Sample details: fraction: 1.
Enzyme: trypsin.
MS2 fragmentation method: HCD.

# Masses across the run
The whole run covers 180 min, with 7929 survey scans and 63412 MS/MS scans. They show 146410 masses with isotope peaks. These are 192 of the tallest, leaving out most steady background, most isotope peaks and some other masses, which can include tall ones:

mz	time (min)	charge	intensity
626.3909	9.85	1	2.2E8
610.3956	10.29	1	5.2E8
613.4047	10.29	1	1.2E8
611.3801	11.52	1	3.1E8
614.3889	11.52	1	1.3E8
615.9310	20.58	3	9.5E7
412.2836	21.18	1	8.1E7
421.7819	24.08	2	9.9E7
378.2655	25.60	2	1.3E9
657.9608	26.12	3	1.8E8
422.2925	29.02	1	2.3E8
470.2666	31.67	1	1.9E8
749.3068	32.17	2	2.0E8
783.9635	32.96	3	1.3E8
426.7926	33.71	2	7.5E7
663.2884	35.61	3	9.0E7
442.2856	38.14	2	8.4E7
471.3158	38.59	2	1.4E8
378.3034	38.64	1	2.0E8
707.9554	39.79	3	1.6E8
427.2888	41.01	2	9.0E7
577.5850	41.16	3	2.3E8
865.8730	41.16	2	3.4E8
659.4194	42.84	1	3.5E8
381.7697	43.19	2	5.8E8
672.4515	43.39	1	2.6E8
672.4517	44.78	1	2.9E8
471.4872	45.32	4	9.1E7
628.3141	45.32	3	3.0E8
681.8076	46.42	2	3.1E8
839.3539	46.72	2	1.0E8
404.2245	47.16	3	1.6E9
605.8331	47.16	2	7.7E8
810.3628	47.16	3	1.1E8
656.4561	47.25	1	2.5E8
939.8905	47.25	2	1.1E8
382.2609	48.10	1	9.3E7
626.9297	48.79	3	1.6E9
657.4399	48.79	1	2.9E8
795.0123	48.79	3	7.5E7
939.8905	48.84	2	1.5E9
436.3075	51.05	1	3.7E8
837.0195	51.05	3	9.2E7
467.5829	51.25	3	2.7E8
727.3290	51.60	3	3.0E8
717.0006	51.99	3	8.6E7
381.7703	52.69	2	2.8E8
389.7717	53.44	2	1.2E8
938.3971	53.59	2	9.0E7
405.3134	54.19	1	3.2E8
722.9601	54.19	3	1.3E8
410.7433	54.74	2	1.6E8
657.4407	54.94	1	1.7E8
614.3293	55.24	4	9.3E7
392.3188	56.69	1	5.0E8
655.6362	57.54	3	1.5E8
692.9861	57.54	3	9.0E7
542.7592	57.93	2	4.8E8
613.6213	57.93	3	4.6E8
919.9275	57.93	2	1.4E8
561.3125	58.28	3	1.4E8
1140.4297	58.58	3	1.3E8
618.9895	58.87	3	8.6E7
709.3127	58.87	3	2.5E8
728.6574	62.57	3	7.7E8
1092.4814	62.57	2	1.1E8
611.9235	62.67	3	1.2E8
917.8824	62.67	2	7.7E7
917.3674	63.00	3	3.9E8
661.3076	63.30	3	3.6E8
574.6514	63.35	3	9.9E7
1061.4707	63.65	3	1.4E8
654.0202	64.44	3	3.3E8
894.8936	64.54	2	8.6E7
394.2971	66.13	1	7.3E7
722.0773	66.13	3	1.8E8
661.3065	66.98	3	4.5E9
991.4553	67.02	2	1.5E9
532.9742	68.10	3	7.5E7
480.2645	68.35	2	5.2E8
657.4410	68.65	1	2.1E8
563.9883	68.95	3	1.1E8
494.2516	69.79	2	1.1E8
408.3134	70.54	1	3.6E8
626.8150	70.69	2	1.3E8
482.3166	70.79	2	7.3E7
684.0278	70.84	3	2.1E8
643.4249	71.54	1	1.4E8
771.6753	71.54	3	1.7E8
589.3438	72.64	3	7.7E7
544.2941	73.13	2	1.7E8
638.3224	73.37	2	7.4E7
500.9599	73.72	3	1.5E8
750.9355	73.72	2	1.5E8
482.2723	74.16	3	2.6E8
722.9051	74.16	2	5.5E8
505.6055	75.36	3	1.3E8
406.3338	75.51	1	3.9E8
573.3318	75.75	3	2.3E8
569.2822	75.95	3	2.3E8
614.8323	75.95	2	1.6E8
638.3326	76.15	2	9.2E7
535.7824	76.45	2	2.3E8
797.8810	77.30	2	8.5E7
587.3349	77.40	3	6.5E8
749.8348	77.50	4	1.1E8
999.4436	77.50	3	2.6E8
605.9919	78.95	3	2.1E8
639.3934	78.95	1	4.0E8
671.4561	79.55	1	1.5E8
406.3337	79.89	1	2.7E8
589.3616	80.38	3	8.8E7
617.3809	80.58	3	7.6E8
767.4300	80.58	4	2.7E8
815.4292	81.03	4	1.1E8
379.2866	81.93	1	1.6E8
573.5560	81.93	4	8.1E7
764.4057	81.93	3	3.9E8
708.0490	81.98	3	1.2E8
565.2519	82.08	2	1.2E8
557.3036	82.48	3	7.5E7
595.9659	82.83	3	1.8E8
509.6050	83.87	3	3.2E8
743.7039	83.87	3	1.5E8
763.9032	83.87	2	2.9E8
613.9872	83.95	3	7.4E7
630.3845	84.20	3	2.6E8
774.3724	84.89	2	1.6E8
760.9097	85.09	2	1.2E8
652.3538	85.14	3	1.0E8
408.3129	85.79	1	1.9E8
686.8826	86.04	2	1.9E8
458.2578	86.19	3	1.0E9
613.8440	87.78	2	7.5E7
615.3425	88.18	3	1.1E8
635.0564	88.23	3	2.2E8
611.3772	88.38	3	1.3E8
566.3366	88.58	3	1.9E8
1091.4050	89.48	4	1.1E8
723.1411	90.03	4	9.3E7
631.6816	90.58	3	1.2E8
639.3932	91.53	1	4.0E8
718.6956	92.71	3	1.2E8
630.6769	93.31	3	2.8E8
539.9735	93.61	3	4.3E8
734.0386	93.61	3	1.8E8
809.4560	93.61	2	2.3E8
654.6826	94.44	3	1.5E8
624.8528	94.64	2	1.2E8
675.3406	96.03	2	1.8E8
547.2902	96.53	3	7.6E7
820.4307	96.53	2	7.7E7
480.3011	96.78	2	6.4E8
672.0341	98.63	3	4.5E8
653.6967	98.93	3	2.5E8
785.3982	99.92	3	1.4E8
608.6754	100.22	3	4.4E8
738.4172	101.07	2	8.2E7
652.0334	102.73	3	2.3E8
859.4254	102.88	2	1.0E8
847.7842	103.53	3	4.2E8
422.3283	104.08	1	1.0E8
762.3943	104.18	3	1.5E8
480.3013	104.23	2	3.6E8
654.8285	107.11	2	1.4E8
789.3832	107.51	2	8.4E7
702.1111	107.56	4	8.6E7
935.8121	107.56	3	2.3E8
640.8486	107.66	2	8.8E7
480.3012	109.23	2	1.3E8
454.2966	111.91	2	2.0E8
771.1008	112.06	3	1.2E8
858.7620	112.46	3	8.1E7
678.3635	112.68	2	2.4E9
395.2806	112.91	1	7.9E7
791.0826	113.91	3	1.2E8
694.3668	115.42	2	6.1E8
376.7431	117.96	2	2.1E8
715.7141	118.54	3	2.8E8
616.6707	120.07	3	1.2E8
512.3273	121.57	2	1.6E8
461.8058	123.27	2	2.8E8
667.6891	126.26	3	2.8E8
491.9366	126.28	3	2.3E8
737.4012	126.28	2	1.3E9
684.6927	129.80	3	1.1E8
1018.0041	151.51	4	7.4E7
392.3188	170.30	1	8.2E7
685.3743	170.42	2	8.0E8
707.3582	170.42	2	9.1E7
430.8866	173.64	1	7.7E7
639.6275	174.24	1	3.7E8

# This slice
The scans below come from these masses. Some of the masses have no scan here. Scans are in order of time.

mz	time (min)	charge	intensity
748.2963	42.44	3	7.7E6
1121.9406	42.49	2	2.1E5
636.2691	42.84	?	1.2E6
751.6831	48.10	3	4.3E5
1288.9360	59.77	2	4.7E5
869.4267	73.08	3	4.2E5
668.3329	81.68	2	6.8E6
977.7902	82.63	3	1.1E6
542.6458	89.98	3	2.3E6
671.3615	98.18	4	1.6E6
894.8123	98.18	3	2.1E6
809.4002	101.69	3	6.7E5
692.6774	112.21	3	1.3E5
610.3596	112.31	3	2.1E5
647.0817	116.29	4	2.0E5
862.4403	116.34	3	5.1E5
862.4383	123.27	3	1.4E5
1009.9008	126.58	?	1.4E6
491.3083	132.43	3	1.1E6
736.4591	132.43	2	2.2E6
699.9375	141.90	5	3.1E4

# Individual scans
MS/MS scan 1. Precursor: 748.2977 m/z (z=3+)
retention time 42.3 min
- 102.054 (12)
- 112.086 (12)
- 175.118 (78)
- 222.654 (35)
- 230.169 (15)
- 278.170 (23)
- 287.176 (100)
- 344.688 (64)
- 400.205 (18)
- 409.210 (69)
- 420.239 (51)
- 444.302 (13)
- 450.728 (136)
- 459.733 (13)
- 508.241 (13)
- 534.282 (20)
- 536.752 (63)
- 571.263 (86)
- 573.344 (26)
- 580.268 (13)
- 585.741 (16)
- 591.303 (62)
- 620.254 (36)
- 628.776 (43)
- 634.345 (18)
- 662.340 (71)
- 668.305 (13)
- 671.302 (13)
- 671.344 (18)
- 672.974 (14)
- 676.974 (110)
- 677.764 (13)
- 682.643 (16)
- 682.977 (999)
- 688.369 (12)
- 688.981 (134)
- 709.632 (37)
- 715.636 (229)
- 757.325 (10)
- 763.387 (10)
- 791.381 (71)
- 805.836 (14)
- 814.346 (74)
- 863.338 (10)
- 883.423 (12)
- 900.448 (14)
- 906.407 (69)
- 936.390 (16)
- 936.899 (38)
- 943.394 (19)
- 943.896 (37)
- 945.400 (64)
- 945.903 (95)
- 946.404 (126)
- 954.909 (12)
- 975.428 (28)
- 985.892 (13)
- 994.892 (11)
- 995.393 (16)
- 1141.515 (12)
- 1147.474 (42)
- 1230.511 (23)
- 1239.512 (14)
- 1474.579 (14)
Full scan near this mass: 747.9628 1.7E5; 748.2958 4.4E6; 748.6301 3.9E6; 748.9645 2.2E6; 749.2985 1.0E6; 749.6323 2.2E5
Fragment assignments: 175.118 is y1 +R; 444.302 is y3 +LR; 222.654 is y3^2; 573.344 is y4 +E; 287.176 is y4^2; 688.369 is y5 +D; 344.688 is y5^2; 409.210 is y6^2 +E; 585.741 is y9^2 +GDT(+79.97); 420.239 is b1 +(+304.21)-D; 534.282 is b2 +N; 591.303 is b3 +G; 662.340 is b4 +A; 791.381 is b5 +E; 906.407 is b6 +D; 278.170 is y4-H2O^2; 671.344 is y5-NH3; 400.205 is y6-H2O^2; 900.448 is y7-H3PO4; 450.728 is y7-H3PO4^2; 508.241 is y8-H3PO4^2; 536.752 is y9-H3PO4^2; 620.254 is y10-H3PO4^2; 677.764 is y11-H3PO4^2; 863.338 is y15-H3PO4^2; 975.428 is b7-H3PO4; 1147.474 is b9-H3PO4; 985.892 is b15-H3PO4^2; 634.345 is a4; 763.387 is a5; 715.636 is prec-H3PO4^3; 102.054 is immonium E; 112.086 is immonium R-NH3
Assignment: (+304.21)-DNGAEDS(+79.97)GDT(+79.97)EDELRR
Reliability: high, 99%

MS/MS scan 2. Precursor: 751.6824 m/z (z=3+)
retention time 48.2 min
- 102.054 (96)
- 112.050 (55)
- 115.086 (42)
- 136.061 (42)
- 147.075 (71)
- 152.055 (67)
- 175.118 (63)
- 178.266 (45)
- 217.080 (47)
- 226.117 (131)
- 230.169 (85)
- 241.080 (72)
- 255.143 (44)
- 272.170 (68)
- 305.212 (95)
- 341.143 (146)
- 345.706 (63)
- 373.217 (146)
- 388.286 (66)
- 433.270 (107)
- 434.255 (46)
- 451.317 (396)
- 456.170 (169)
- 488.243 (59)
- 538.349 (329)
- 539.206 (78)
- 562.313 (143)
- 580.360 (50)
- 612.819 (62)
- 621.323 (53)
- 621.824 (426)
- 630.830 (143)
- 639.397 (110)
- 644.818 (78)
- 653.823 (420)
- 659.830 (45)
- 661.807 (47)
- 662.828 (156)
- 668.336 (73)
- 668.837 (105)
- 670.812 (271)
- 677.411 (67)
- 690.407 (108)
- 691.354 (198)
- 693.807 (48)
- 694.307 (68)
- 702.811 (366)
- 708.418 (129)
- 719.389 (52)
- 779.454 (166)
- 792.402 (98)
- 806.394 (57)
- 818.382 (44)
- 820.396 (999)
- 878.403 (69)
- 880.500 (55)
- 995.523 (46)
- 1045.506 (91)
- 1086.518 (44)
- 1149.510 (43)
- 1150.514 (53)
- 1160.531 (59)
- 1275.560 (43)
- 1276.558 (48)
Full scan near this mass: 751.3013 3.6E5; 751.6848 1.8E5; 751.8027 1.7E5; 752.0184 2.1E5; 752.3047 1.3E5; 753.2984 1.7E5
Fragment assignments: 451.317 is y1 +K(+304.21); 538.349 is y2 +S; 639.397 is y3 +T; 806.394 is y4 +S(+79.97); 433.270 is b1 +(+304.21)-Q; 562.313 is b2 +E; 691.354 is b3 +E; 820.396 is b4 +E; 1045.506 is b6 +PQ; 1160.531 is b7 +D; 1275.560 is b8 +D; 708.418 is y4-H3PO4; 779.454 is y5-H3PO4; 880.500 is y6-H3PO4; 995.523 is y7-H3PO4; 668.336 is y10-H3PO4^2; 792.402 is a4; 341.143 is internal PQD; 456.170 is internal PQDD; 102.054 is immonium E; 305.212 is cleaved tag; 668.837 is y10-H3PO4^2 isotope; 1276.558 is b8 isotope
Assignment: (+304.21)-QEEEPQDDTAS(+79.97)TSK(+304.21)
Reliability: fairly high, 95%

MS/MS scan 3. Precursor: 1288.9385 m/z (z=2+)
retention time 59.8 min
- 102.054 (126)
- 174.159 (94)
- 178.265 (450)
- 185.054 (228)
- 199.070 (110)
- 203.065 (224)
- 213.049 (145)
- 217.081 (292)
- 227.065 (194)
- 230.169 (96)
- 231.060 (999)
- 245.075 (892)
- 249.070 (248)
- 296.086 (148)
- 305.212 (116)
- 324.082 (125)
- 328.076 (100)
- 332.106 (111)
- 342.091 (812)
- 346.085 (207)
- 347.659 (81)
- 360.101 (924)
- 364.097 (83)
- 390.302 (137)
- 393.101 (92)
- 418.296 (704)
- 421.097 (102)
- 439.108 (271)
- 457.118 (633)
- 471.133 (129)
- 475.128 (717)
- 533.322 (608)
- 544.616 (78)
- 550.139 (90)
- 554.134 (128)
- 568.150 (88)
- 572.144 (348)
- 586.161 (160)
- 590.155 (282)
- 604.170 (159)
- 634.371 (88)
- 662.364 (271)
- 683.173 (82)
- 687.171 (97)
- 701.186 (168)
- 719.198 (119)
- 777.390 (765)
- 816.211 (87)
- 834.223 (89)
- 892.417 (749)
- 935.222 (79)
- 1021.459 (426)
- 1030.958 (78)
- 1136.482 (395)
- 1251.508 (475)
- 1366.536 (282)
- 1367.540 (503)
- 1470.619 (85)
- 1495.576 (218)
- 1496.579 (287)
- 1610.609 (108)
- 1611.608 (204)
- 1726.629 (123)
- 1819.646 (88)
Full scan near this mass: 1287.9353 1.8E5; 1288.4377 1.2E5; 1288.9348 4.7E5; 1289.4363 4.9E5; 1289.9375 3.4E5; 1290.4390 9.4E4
Fragment assignments: 249.070 is y2 +DD; 364.097 is y3 +D; 418.296 is b1 +(+304.21)-L; 533.322 is b2 +D; 662.364 is b3 +E; 777.390 is b4 +D; 892.417 is b5 +D; 1021.459 is b6 +E; 1136.482 is b7 +D; 1251.508 is b8 +D; 1366.536 is b9 +D; 1495.576 is b10 +E; 1610.609 is b11 +D; 231.060 is y2-H2O; 346.085 is y3-H2O; 475.128 is y4-H2O; 590.155 is y5-H2O; 834.223 is y7-H2O; 390.302 is a1; 634.371 is a3; 217.081 is internal DE-CO; 227.065 is internal DE-H2O; 245.075 is internal DE; 342.091 is internal DED-H2O; 360.101 is internal DED; 102.054 is immonium E; 305.212 is cleaved tag; 1496.579 is b10 isotope; 1611.608 is b11 isotope
Assignment: (+304.21)-LDEDDEDDDEDDEDDEDDD
Reliability: high, 99%

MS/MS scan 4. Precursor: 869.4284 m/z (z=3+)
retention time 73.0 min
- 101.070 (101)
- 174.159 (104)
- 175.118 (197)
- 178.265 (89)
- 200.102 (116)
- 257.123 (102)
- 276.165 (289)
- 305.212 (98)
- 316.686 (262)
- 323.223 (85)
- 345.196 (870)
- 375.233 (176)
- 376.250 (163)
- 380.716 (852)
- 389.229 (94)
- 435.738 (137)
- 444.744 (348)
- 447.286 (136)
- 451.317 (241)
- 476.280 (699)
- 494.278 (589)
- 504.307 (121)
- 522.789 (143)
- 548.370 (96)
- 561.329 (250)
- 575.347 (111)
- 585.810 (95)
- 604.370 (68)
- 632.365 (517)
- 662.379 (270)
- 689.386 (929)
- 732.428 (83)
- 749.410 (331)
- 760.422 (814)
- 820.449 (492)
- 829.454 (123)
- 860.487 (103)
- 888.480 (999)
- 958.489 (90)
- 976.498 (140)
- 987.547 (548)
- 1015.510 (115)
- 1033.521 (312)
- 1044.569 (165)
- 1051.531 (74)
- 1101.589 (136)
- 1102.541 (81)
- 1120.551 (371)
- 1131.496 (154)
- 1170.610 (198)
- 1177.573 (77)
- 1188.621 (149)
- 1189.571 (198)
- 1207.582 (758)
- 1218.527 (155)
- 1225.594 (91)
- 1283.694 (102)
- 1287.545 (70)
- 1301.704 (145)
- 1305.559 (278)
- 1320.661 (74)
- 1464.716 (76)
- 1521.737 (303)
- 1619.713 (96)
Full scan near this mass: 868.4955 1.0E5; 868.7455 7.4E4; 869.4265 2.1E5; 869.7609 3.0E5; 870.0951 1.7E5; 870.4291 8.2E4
Fragment assignments: 175.118 is y1 +R; 276.165 is y2 +T; 375.233 is y3 +V; 476.280 is y4 +T; 575.347 is y5 +V; 662.379 is y6 +S; 749.410 is y7 +S; 820.449 is y8 +A; 1131.496 is y11 +GSS(+79.97); 1218.527 is y12 +S; 1305.559 is y13 +S; 1619.713 is y17; 376.250 is b1 +(+304.21)-A; 447.286 is b2 +A; 504.307 is b3 +G; 561.329 is b4 +G; 632.365 is b5 +A; 689.386 is b6 +G; 760.422 is b7 +A; 888.480 is b8 +Q; 987.547 is b9 +V; 1044.569 is b10 +G; 1101.589 is b11 +G; 1188.621 is b12 +S; 1301.704 is b13 +I; 976.498 is y10-H3PO4; 1033.521 is y11-H3PO4; 1120.551 is y12-H3PO4; 1207.582 is y13-H3PO4; 1287.545 is y13-H2O; 1320.661 is y14-H3PO4; 1464.716 is y16-H3PO4; 1521.737 is y17-H3PO4; 1170.610 is b12-H2O; 1283.694 is b13-H2O; 604.370 is a5; 732.428 is a7; 860.487 is a8; 200.102 is internal AQ; 257.123 is internal GAQ; 101.070 is immonium Q; 305.212 is cleaved tag
Assignment: (+304.21)-AAGGAGAQVGGSISSGSS(+79.97)ASSVTVTR
Reliability: medium, 80%
Alternative assignments: (+304.21)-AAGGAGAQVGGSISSGS(+79.97)SASSVTVTR - very low, 20%

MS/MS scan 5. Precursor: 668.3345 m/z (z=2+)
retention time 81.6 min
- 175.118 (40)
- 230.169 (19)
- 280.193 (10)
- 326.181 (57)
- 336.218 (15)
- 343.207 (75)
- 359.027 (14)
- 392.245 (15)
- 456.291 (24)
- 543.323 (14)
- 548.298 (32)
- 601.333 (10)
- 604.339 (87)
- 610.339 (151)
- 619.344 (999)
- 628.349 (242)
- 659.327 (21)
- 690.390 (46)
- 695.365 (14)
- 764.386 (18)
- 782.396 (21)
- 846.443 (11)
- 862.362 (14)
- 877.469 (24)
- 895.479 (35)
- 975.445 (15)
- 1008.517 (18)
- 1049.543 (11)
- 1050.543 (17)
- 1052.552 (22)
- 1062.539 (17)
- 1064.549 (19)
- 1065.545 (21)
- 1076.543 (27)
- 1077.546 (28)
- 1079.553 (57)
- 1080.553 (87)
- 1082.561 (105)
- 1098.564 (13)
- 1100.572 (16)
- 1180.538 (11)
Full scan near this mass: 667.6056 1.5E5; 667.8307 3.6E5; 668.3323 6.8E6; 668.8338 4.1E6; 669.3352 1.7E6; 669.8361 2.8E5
Fragment assignments: 175.118 is y1 +R; 343.207 is y3 +PA; 456.291 is y4 +L; 543.323 is y5 +S; 690.390 is y6 +F; 392.245 is b1 +(+304.21)-S; 326.181 is y3-NH3; 846.443 is y8-H3PO4; 548.298 is b3-H3PO4; 695.365 is b4-H3PO4; 782.396 is b5-H3PO4; 862.362 is b5-H2O; 895.479 is b6-H3PO4; 975.445 is b6-H2O; 619.344 is prec-H3PO4^2; 659.327 is prec-H2O^2
Assignment: (+304.21)-SSS(+79.97)FSLPAR
Reliability: low, 55%
Alternative assignments: (+304.21)-SS(+79.97)SFSLPAR - low, 40%

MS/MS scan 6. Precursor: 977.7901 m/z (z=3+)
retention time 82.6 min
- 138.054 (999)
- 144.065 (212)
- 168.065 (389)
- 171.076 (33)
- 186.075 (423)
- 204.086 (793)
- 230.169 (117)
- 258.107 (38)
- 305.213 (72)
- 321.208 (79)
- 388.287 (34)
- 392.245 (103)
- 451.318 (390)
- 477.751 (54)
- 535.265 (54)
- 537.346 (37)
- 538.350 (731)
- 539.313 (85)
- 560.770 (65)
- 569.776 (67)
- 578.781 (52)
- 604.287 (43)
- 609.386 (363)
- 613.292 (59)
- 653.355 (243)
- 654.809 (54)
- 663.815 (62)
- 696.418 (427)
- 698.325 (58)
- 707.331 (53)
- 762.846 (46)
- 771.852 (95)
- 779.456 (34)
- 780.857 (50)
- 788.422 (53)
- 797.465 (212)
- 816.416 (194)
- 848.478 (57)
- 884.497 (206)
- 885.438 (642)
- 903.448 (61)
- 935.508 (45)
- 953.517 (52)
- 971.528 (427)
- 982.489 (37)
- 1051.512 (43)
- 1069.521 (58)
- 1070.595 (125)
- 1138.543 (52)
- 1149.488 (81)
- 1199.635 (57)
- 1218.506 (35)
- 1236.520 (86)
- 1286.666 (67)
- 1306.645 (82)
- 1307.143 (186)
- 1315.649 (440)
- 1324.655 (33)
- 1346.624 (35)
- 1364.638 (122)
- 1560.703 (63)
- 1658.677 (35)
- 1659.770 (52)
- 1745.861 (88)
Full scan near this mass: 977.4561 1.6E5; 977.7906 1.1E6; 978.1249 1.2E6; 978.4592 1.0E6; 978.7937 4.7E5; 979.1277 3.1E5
Fragment assignments: none
Assignment: no reliable match

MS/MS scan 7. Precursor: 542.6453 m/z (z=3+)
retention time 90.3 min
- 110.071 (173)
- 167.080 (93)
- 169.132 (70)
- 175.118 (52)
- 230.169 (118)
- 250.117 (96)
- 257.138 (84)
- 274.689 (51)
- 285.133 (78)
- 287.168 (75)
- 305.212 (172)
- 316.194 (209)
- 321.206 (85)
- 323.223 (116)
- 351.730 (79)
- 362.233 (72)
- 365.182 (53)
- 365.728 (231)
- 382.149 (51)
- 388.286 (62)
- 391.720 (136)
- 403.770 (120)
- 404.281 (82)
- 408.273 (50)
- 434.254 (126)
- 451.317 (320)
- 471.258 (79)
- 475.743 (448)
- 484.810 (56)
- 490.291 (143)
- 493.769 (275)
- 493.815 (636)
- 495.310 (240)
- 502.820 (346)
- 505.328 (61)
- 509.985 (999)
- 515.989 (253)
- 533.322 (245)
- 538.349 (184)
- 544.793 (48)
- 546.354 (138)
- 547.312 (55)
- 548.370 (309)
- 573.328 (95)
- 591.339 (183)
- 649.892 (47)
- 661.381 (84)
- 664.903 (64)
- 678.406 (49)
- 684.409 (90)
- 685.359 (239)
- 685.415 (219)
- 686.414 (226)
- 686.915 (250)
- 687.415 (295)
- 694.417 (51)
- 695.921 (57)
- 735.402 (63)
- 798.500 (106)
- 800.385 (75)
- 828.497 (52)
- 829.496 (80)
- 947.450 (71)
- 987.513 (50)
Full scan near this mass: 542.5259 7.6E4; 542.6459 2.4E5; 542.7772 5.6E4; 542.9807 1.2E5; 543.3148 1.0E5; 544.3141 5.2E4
Fragment assignments: 451.317 is y1 +K(+304.21); 538.349 is y2 +S; 685.415 is y3 +F; 798.500 is y4 +L; 365.182 is b3^2 +(+304.21)-RTS(+79.97); 471.258 is b5^2 +VL; 544.793 is b6^2 +F; 316.194 is b3-H3PO4^2; 365.728 is b4-H3PO4^2; 509.985 is prec-H3PO4^3; 305.212 is cleaved tag
Assignment: (+304.21)-RTS(+79.97)VLFSK(+304.21)
Reliability: medium, 80%
Alternative assignments: (+304.21)-RT(+79.97)SVLFSK(+304.21) - very low, 20%

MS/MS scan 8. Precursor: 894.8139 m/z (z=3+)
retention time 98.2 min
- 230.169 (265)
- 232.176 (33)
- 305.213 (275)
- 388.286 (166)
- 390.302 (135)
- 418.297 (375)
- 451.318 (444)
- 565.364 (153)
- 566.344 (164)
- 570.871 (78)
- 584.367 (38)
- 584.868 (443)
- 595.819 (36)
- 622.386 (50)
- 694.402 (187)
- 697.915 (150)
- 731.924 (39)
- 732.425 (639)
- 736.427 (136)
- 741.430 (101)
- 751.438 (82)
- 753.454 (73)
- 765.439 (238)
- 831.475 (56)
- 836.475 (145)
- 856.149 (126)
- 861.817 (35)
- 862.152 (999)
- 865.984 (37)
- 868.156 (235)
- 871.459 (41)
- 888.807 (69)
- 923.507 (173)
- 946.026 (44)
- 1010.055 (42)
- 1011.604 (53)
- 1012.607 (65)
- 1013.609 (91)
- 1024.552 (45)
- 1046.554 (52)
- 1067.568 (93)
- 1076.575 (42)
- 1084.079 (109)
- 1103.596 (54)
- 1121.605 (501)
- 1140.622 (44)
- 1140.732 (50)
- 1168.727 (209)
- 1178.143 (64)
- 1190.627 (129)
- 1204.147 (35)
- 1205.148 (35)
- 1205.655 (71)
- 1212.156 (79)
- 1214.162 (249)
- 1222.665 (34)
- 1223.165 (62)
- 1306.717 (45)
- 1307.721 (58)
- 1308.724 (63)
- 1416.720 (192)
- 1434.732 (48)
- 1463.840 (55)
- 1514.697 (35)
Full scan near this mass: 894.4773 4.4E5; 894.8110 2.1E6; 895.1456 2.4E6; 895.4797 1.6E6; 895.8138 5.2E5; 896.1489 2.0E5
Fragment assignments: 451.318 is y1 +K(+304.21); 566.344 is y2 +D; 694.402 is y3 +Q; 765.439 is y4 +A; 836.475 is y5 +A; 923.507 is y6 +S; 1024.552 is y7 +T; 1121.605 is y8 +P; 1514.697 is y11 +PES(+79.97); 418.297 is b1 +(+304.21)-I; 565.364 is b2 +F; 622.386 is b3 +G; 736.427 is b4 +N; 1168.727 is b5 +K(+304.21); 584.868 is b5^2; 697.915 is b7^2 +PE; 1103.596 is y8-H2O; 1190.627 is y9-H3PO4; 595.819 is y9-H3PO4^2; 1416.720 is y11-H3PO4; 1084.079 is y15-H3PO4^2; 1463.840 is b8-H3PO4; 732.425 is b8-H3PO4^2; 831.475 is b10-H3PO4^2; 871.459 is b10-H2O^2; 946.026 is b13-H3PO4^2; 1010.055 is b14-H3PO4^2; 1067.568 is b15-H3PO4^2; 390.302 is a1; 1140.732 is a5; 862.152 is prec-H3PO4^3; 888.807 is prec-H2O^3; 751.438 is internal FGNK(+304.21); 305.213 is cleaved tag
Assignment: (+304.21)-IFGNK(+304.21)PES(+79.97)PTSAAQDK(+304.21)
Reliability: high, 99%

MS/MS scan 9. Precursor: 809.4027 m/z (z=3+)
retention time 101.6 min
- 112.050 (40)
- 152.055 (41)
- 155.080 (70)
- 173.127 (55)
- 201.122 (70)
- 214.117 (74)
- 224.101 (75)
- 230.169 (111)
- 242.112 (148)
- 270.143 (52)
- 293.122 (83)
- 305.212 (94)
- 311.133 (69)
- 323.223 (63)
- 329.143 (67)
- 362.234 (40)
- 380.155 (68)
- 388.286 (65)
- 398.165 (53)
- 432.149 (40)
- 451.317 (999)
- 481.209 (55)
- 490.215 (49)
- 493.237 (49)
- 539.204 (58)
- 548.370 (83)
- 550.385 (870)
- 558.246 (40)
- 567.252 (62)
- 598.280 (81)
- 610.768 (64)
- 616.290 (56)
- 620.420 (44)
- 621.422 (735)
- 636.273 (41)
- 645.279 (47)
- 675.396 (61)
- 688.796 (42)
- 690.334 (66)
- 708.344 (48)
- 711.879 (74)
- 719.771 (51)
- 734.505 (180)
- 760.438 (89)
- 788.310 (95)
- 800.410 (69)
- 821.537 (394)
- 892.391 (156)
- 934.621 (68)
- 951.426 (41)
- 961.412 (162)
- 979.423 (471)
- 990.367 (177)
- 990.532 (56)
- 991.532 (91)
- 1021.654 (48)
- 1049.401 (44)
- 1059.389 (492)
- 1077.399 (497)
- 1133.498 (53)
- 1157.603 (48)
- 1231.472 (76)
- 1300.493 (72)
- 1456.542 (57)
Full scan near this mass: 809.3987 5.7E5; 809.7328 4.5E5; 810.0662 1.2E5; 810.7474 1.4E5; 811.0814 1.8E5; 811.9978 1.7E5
Fragment assignments: 451.317 is y1 +K(+304.21); 550.385 is y2 +V; 621.422 is y3 +A; 734.505 is y4 +L; 821.537 is y5 +S; 934.621 is y6 +L; 1021.654 is y7 +S; 675.396 is y11^2; 362.234 is b1 +(+304.21)-G; 788.310 is b5; 990.367 is b7 +SD; 1077.399 is b8 +S; 1231.472 is b10 +PG; 690.334 is b5-H3PO4; 892.391 is b7-H3PO4; 979.423 is b8-H3PO4; 1059.389 is b8-H2O; 1133.498 is b10-H3PO4; 1300.493 is b11-H2O; 1049.401 is a8; 155.080 is internal PG; 173.127 is internal SL-CO; 201.122 is internal SL; 224.101 is internal SPG-H2O; 242.112 is internal SPG; 329.143 is internal SPGS; 305.212 is cleaved tag
Assignment: (+304.21)-GSS(+79.97)GDSDSPGSSSLSLAVK(+304.21)
Reliability: low, 50%
Alternative assignments: (+304.21)-GS(+79.97)SGDSDSPGSSSLSLAVK(+304.21) - very low, 30%; (+304.21)-GSSGDS(+79.97)DSPGSSSLSLAVK(+304.21) - very low, 15%

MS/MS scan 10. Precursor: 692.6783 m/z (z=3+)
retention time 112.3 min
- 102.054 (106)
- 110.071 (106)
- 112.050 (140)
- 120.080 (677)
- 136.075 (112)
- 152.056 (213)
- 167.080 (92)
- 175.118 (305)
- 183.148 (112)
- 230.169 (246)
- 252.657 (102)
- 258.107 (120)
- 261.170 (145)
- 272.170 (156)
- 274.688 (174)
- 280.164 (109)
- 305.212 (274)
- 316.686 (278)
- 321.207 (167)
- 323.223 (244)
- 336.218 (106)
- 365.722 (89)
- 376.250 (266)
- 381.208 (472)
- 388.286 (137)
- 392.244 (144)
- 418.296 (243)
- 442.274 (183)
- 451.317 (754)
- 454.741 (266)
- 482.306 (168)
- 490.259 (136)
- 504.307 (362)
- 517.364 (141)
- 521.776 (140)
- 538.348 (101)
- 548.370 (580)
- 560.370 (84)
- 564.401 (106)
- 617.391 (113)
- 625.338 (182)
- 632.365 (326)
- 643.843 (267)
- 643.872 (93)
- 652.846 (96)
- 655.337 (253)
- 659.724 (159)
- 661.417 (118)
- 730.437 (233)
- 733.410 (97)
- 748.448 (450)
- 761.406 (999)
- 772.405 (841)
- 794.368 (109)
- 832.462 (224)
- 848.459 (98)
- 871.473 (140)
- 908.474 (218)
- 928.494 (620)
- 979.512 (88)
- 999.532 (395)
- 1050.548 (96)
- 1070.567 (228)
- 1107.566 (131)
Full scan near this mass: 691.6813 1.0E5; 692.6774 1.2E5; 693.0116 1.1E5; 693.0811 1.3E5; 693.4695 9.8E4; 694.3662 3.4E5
Fragment assignments: 175.118 is y1 +R; 442.274 is y4 +PAV; 376.250 is b1 +(+304.21)-A; 504.307 is b2 +Q; 632.365 is b3 +Q; 761.406 is b4 +E; 908.474 is b5 +F; 979.512 is b6 +A; 1050.548 is b7 +A; 1107.566 is b8 +G; 625.338 is y6-H3PO4; 772.405 is y7-H3PO4; 871.473 is y8-H3PO4; 928.494 is y9-H3PO4; 999.532 is y10-H3PO4; 1070.567 is y11-H3PO4; 733.410 is a4; 258.107 is internal QE; 102.054 is immonium E; 120.080 is immonium F; 305.212 is cleaved tag
Assignment: (+304.21)-AQQEFAAGVFS(+79.97)NPAVR
Reliability: fairly high, 95%

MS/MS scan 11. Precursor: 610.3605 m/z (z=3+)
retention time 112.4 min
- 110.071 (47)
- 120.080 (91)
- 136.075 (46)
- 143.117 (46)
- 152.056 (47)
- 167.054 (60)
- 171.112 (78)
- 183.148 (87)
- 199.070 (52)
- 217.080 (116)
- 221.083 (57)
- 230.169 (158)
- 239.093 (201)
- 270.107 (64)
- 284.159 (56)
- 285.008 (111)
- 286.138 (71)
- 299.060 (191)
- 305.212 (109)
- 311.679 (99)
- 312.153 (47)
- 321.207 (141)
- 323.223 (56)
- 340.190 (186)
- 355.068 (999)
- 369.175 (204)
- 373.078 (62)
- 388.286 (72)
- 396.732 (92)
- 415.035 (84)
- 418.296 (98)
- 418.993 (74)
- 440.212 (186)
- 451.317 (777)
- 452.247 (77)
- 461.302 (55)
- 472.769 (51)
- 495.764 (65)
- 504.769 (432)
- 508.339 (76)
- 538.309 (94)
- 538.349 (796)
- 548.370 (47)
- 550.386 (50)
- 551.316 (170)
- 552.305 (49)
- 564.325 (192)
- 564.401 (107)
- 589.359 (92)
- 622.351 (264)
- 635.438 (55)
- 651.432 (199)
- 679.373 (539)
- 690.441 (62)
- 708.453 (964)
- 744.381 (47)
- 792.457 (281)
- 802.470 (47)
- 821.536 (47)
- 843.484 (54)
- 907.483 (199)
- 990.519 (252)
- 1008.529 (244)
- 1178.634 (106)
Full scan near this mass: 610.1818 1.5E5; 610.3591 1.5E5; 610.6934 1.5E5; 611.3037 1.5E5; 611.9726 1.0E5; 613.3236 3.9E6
Fragment assignments: 451.317 is y1 +K(+304.21); 538.349 is y2 +S; 651.432 is y3 +L; 708.453 is y4 +G; 821.536 is y5 +I; 452.247 is b1 +(+304.21)-M(+15.99); 551.316 is b2 +V; 622.351 is b3 +A; 679.373 is b4 +G; 792.457 is b5 +L; 907.483 is b6 +D; 1008.529 is b7 +T; 1178.634 is b9 +IG; 690.441 is y4-H2O; 843.484 is b6-CH4SO; 990.519 is b7-H2O; 143.117 is internal VA-CO; 171.112 is internal VA; 199.070 is internal DT-H2O; 217.080 is internal DT; 286.138 is internal GLD; 305.212 is cleaved tag
Assignment: (+304.21)-M(+15.99)VAGLDTIGLSK(+304.21)
Reliability: high, 99%

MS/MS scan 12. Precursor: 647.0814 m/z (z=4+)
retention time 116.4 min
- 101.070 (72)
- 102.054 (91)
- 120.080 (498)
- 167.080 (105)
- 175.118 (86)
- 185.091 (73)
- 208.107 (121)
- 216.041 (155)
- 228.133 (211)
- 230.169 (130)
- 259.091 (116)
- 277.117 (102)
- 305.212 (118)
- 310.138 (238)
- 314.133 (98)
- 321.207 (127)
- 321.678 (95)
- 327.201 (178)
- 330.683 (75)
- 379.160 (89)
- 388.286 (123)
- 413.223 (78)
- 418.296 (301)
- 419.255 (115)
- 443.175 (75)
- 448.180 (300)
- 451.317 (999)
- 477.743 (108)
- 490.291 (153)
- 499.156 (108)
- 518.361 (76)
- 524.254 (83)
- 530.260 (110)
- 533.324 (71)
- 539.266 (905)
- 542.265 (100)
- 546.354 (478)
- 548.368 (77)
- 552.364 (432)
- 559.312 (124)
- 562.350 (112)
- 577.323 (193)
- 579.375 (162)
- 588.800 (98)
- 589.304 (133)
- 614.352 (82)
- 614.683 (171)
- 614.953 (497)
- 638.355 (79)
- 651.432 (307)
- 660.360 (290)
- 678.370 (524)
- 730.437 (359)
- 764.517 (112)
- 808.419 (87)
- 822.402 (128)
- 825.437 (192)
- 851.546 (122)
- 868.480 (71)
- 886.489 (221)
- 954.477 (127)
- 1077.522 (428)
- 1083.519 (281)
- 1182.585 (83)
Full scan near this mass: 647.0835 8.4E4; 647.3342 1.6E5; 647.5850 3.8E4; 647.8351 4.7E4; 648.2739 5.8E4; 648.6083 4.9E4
Fragment assignments: 451.317 is y1 +K(+304.21); 579.375 is y2 +Q; 822.402 is y3 +Y(+79.97); 1077.522 is y6 +PSA; 539.266 is y6^2; 588.800 is y7^2 +V; 419.255 is b1 +(+304.21)-N; 490.291 is b2 +A; 577.323 is b3 +S; 678.370 is b4 +T; 825.437 is b5 +F; 954.477 is b6 +E; 1083.519 is b7 +E; 1182.585 is b8 +V; 562.350 is y2-NH3; 530.260 is y6-H2O^2; 559.312 is b3-H2O; 660.360 is b4-H2O; 167.080 is internal PS-H2O; 185.091 is internal PS; 228.133 is internal VQ; 259.091 is internal EE; 277.117 is internal FE; 327.201 is internal VVQ; 499.156 is internal PSAY(+79.97); 101.070 is immonium Q; 102.054 is immonium E; 120.080 is immonium F; 216.041 is immonium Y(ph); 305.212 is cleaved tag; 589.304 is y7^2 isotope
Assignment: (+304.21)-NASTFEEVVQVPSAY(+79.97)QK(+304.21)
Reliability: high, 99%

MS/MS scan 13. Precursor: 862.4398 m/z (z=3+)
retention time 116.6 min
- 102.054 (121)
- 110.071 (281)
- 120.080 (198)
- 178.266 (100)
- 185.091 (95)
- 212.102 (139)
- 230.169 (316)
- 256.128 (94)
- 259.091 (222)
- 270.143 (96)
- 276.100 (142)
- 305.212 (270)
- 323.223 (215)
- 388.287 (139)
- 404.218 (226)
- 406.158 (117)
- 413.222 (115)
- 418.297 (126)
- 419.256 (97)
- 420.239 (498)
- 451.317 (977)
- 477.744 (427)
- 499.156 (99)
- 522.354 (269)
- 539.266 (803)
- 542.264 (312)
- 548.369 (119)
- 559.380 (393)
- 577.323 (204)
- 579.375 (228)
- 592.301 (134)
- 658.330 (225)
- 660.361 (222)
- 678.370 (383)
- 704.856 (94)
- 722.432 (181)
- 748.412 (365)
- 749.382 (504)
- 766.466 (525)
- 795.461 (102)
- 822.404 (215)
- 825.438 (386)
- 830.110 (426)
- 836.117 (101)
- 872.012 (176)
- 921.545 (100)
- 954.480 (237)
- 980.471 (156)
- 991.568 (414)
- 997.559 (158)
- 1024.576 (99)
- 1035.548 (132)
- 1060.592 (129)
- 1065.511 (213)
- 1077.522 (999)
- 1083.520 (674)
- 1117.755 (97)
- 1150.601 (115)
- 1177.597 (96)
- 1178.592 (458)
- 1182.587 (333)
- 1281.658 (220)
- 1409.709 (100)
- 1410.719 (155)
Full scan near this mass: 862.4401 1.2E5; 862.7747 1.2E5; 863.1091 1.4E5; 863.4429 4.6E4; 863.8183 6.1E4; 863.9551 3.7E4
Same neutral mass as scan 12, in a different charge state and at about the same time. The peaks in common include scan 12's b6, b7, b8, y1, y2, y3, y6 and y6^2.
Fragment assignments: 451.317 is y1 +K(+304.21); 579.375 is y2 +Q; 822.404 is y3 +Y(+79.97); 980.471 is y5 +SA; 1077.522 is y6 +P; 539.266 is y6^2; 419.256 is b1 +(+304.21)-N; 577.323 is b3 +AS; 678.370 is b4 +T; 825.438 is b5 +F; 954.480 is b6 +E; 1083.520 is b7 +E; 1182.587 is b8 +V; 1281.658 is b9 +V; 1409.709 is b10 +Q; 660.361 is b4-H2O; 1065.511 is b7-H2O; 185.091 is internal PS; 256.128 is internal PSA; 259.091 is internal EE; 406.158 is internal FEE; 499.156 is internal PSAY(+79.97); 102.054 is immonium E; 120.080 is immonium F; 305.212 is cleaved tag; 1410.719 is b10 isotope
Assignment: (+304.21)-NASTFEEVVQVPSAY(+79.97)QK(+304.21)
Reliability: high, 99%

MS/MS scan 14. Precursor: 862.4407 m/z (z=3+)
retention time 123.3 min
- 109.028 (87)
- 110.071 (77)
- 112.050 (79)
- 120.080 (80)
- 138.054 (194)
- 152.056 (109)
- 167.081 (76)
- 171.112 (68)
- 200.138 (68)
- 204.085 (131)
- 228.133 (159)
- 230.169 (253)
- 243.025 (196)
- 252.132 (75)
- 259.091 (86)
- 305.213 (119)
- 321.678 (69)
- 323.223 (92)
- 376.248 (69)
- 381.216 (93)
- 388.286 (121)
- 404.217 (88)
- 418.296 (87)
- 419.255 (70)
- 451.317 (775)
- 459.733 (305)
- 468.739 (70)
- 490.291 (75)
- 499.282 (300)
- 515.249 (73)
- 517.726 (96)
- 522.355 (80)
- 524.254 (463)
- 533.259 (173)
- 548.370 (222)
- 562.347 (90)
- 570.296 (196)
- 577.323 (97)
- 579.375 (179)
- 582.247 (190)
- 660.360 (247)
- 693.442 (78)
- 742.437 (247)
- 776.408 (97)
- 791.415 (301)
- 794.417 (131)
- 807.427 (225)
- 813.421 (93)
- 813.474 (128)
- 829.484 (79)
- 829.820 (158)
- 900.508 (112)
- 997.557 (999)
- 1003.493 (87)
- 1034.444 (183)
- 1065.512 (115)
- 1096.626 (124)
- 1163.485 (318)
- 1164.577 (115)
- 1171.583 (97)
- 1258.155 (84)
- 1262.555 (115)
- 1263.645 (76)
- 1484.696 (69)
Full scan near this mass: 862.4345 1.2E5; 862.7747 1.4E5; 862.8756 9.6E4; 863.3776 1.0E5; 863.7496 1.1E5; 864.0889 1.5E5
Same precursor as scan 13, but 7 min later. A modification may sit on another residue here, which would move the fragments between the two sites. Shared peaks include scan 13's b1, b3, y1 and y2.
Fragment assignments: 451.317 is y1 +K(+304.21); 579.375 is y2 +Q; 742.437 is y3 +Y; 813.474 is y4 +A; 900.508 is y5 +S; 997.557 is y6 +P; 499.282 is y6^2; 1096.626 is y7 +V; 419.255 is b1 +(+304.21)-N; 490.291 is b2 +A; 577.323 is b3 +S; 1034.444 is b6 +T(+79.97)FE; 1163.485 is b7 +E; 1262.555 is b8 +V; 562.347 is y2-NH3; 660.360 is b4-H3PO4; 807.427 is b5-H3PO4; 1065.512 is b7-H3PO4; 1164.577 is b8-H3PO4; 1263.645 is b9-H3PO4; 200.138 is internal VQ-CO; 228.133 is internal VQ; 259.091 is internal EE; 120.080 is immonium F; 305.213 is cleaved tag
Assignment: (+304.21)-NAST(+79.97)FEEVVQVPSAYQK(+304.21)
Reliability: fairly high, 95%
Alternative assignments: (+304.21)-NAS(+79.97)TFEEVVQVPSAYQK(+304.21) - very low, 5%

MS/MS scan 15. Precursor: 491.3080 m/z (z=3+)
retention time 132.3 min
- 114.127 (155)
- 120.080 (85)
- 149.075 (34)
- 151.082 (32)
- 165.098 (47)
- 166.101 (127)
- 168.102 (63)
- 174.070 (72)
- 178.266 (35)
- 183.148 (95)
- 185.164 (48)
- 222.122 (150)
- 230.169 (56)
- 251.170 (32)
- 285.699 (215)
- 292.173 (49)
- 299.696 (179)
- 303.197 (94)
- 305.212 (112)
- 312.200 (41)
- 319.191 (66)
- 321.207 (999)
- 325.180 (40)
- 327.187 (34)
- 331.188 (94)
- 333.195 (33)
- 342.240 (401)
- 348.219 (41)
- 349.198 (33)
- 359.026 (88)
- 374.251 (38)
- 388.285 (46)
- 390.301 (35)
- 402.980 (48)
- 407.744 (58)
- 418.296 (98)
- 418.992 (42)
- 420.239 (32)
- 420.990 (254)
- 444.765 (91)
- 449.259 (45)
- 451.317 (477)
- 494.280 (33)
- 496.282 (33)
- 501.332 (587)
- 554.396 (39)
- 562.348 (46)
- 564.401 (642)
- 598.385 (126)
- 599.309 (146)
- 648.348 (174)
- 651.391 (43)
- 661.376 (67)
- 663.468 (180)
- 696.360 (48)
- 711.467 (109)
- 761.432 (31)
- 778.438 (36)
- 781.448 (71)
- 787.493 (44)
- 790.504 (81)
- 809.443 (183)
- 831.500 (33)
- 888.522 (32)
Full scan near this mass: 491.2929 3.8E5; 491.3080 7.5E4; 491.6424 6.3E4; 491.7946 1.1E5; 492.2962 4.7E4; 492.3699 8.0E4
Fragment assignments: 451.317 is y1 +K(+304.21); 564.401 is y2 +L; 663.468 is y3 +V; 418.296 is b1 +(+304.21)-L; 599.309 is b2 +T(+79.97); 696.360 is b3 +P; 809.443 is b4 +L; 501.332 is b2-H3PO4; 598.385 is b3-H3PO4; 711.467 is b4-H3PO4; 390.301 is a1; 781.448 is a4; 305.212 is cleaved tag
Assignment: (+304.21)-LT(+79.97)PLVLK(+304.21)
Reliability: high, 98%

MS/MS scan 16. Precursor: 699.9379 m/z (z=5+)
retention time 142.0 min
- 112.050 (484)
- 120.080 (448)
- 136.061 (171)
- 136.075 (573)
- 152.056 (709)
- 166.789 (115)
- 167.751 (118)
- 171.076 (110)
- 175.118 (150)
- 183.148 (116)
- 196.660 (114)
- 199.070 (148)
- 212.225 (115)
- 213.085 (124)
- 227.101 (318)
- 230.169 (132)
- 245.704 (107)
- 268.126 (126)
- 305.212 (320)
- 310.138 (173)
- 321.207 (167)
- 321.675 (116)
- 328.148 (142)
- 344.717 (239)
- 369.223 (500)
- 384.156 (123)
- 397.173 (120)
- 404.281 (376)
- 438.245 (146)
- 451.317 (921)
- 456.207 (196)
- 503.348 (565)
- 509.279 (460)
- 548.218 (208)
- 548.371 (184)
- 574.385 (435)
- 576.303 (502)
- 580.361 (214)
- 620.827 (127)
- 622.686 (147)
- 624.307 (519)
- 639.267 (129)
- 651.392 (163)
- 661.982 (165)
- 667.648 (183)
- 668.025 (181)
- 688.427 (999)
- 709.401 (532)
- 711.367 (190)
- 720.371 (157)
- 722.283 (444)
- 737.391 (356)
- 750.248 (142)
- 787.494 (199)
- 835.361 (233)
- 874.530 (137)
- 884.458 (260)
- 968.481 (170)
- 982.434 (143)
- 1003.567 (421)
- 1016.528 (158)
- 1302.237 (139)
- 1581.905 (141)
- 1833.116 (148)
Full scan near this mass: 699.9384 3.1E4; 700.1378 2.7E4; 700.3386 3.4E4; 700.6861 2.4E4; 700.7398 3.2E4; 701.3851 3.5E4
Fragment assignments: 175.118 is y1 +R; 369.223 is y3 +PP; 722.283 is y6 +DAS(+79.97); 835.361 is y7 +I; 982.434 is y8 +F; 404.281 is b1 +(+304.21)-V; 503.348 is b2 +V; 574.385 is b3 +A; 688.427 is b4 +N; 787.494 is b5 +V; 874.530 is b6 +S; 1003.567 is b7 +E; 438.245 is y4-H3PO4; 509.279 is y5-H3PO4; 624.307 is y6-H3PO4; 737.391 is y7-H3PO4; 884.458 is y8-H3PO4; 227.101 is internal EP; 310.138 is internal PET-H2O; 328.148 is internal PET; 456.207 is internal PETQ; 120.080 is immonium F; 136.075 is immonium Y; 305.212 is cleaved tag
Assignment: (+304.21)-VVANVSEPETQYSVLNSNDYFIDAS(+79.97)PPR
Reliability: high, 99%

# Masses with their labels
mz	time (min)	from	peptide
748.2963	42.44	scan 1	(+304.21)-DNGAEDS(+79.97)GDT(+79.97)EDELRR
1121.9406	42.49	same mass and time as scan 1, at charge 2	(+304.21)-DNGAEDS(+79.97)GDT(+79.97)EDELRR
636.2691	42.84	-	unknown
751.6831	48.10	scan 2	(+304.21)-QEEEPQDDTAS(+79.97)TSK(+304.21)
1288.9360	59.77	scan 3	(+304.21)-LDEDDEDDDEDDEDDEDDD
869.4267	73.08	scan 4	(+304.21)-AAGGAGAQVGGSISSGSS(+79.97)ASSVTVTR (site uncertain)
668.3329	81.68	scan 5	(+304.21)-SSS(+79.97)FSLPAR (site uncertain)
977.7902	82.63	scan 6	unknown
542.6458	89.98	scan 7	(+304.21)-RTS(+79.97)VLFSK(+304.21) (site uncertain)
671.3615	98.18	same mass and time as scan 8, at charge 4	(+304.21)-IFGNK(+304.21)PES(+79.97)PTSAAQDK(+304.21)
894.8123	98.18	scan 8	(+304.21)-IFGNK(+304.21)PES(+79.97)PTSAAQDK(+304.21)
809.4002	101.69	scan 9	(+304.21)-GSS(+79.97)GDSDSPGSSSLSLAVK(+304.21) (site uncertain)
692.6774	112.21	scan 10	(+304.21)-AQQEFAAGVFS(+79.97)NPAVR
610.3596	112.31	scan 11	(+304.21)-M(+15.99)VAGLDTIGLSK(+304.21)
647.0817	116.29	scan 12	(+304.21)-NASTFEEVVQVPSAY(+79.97)QK(+304.21)
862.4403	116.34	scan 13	(+304.21)-NASTFEEVVQVPSAY(+79.97)QK(+304.21)
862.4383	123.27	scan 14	(+304.21)-NAST(+79.97)FEEVVQVPSAYQK(+304.21) (site uncertain)
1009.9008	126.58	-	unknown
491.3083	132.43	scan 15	(+304.21)-LT(+79.97)PLVLK(+304.21)
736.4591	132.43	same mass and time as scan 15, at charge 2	(+304.21)-LT(+79.97)PLVLK(+304.21)
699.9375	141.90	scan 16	(+304.21)-VVANVSEPETQYSVLNSNDYFIDAS(+79.97)PPR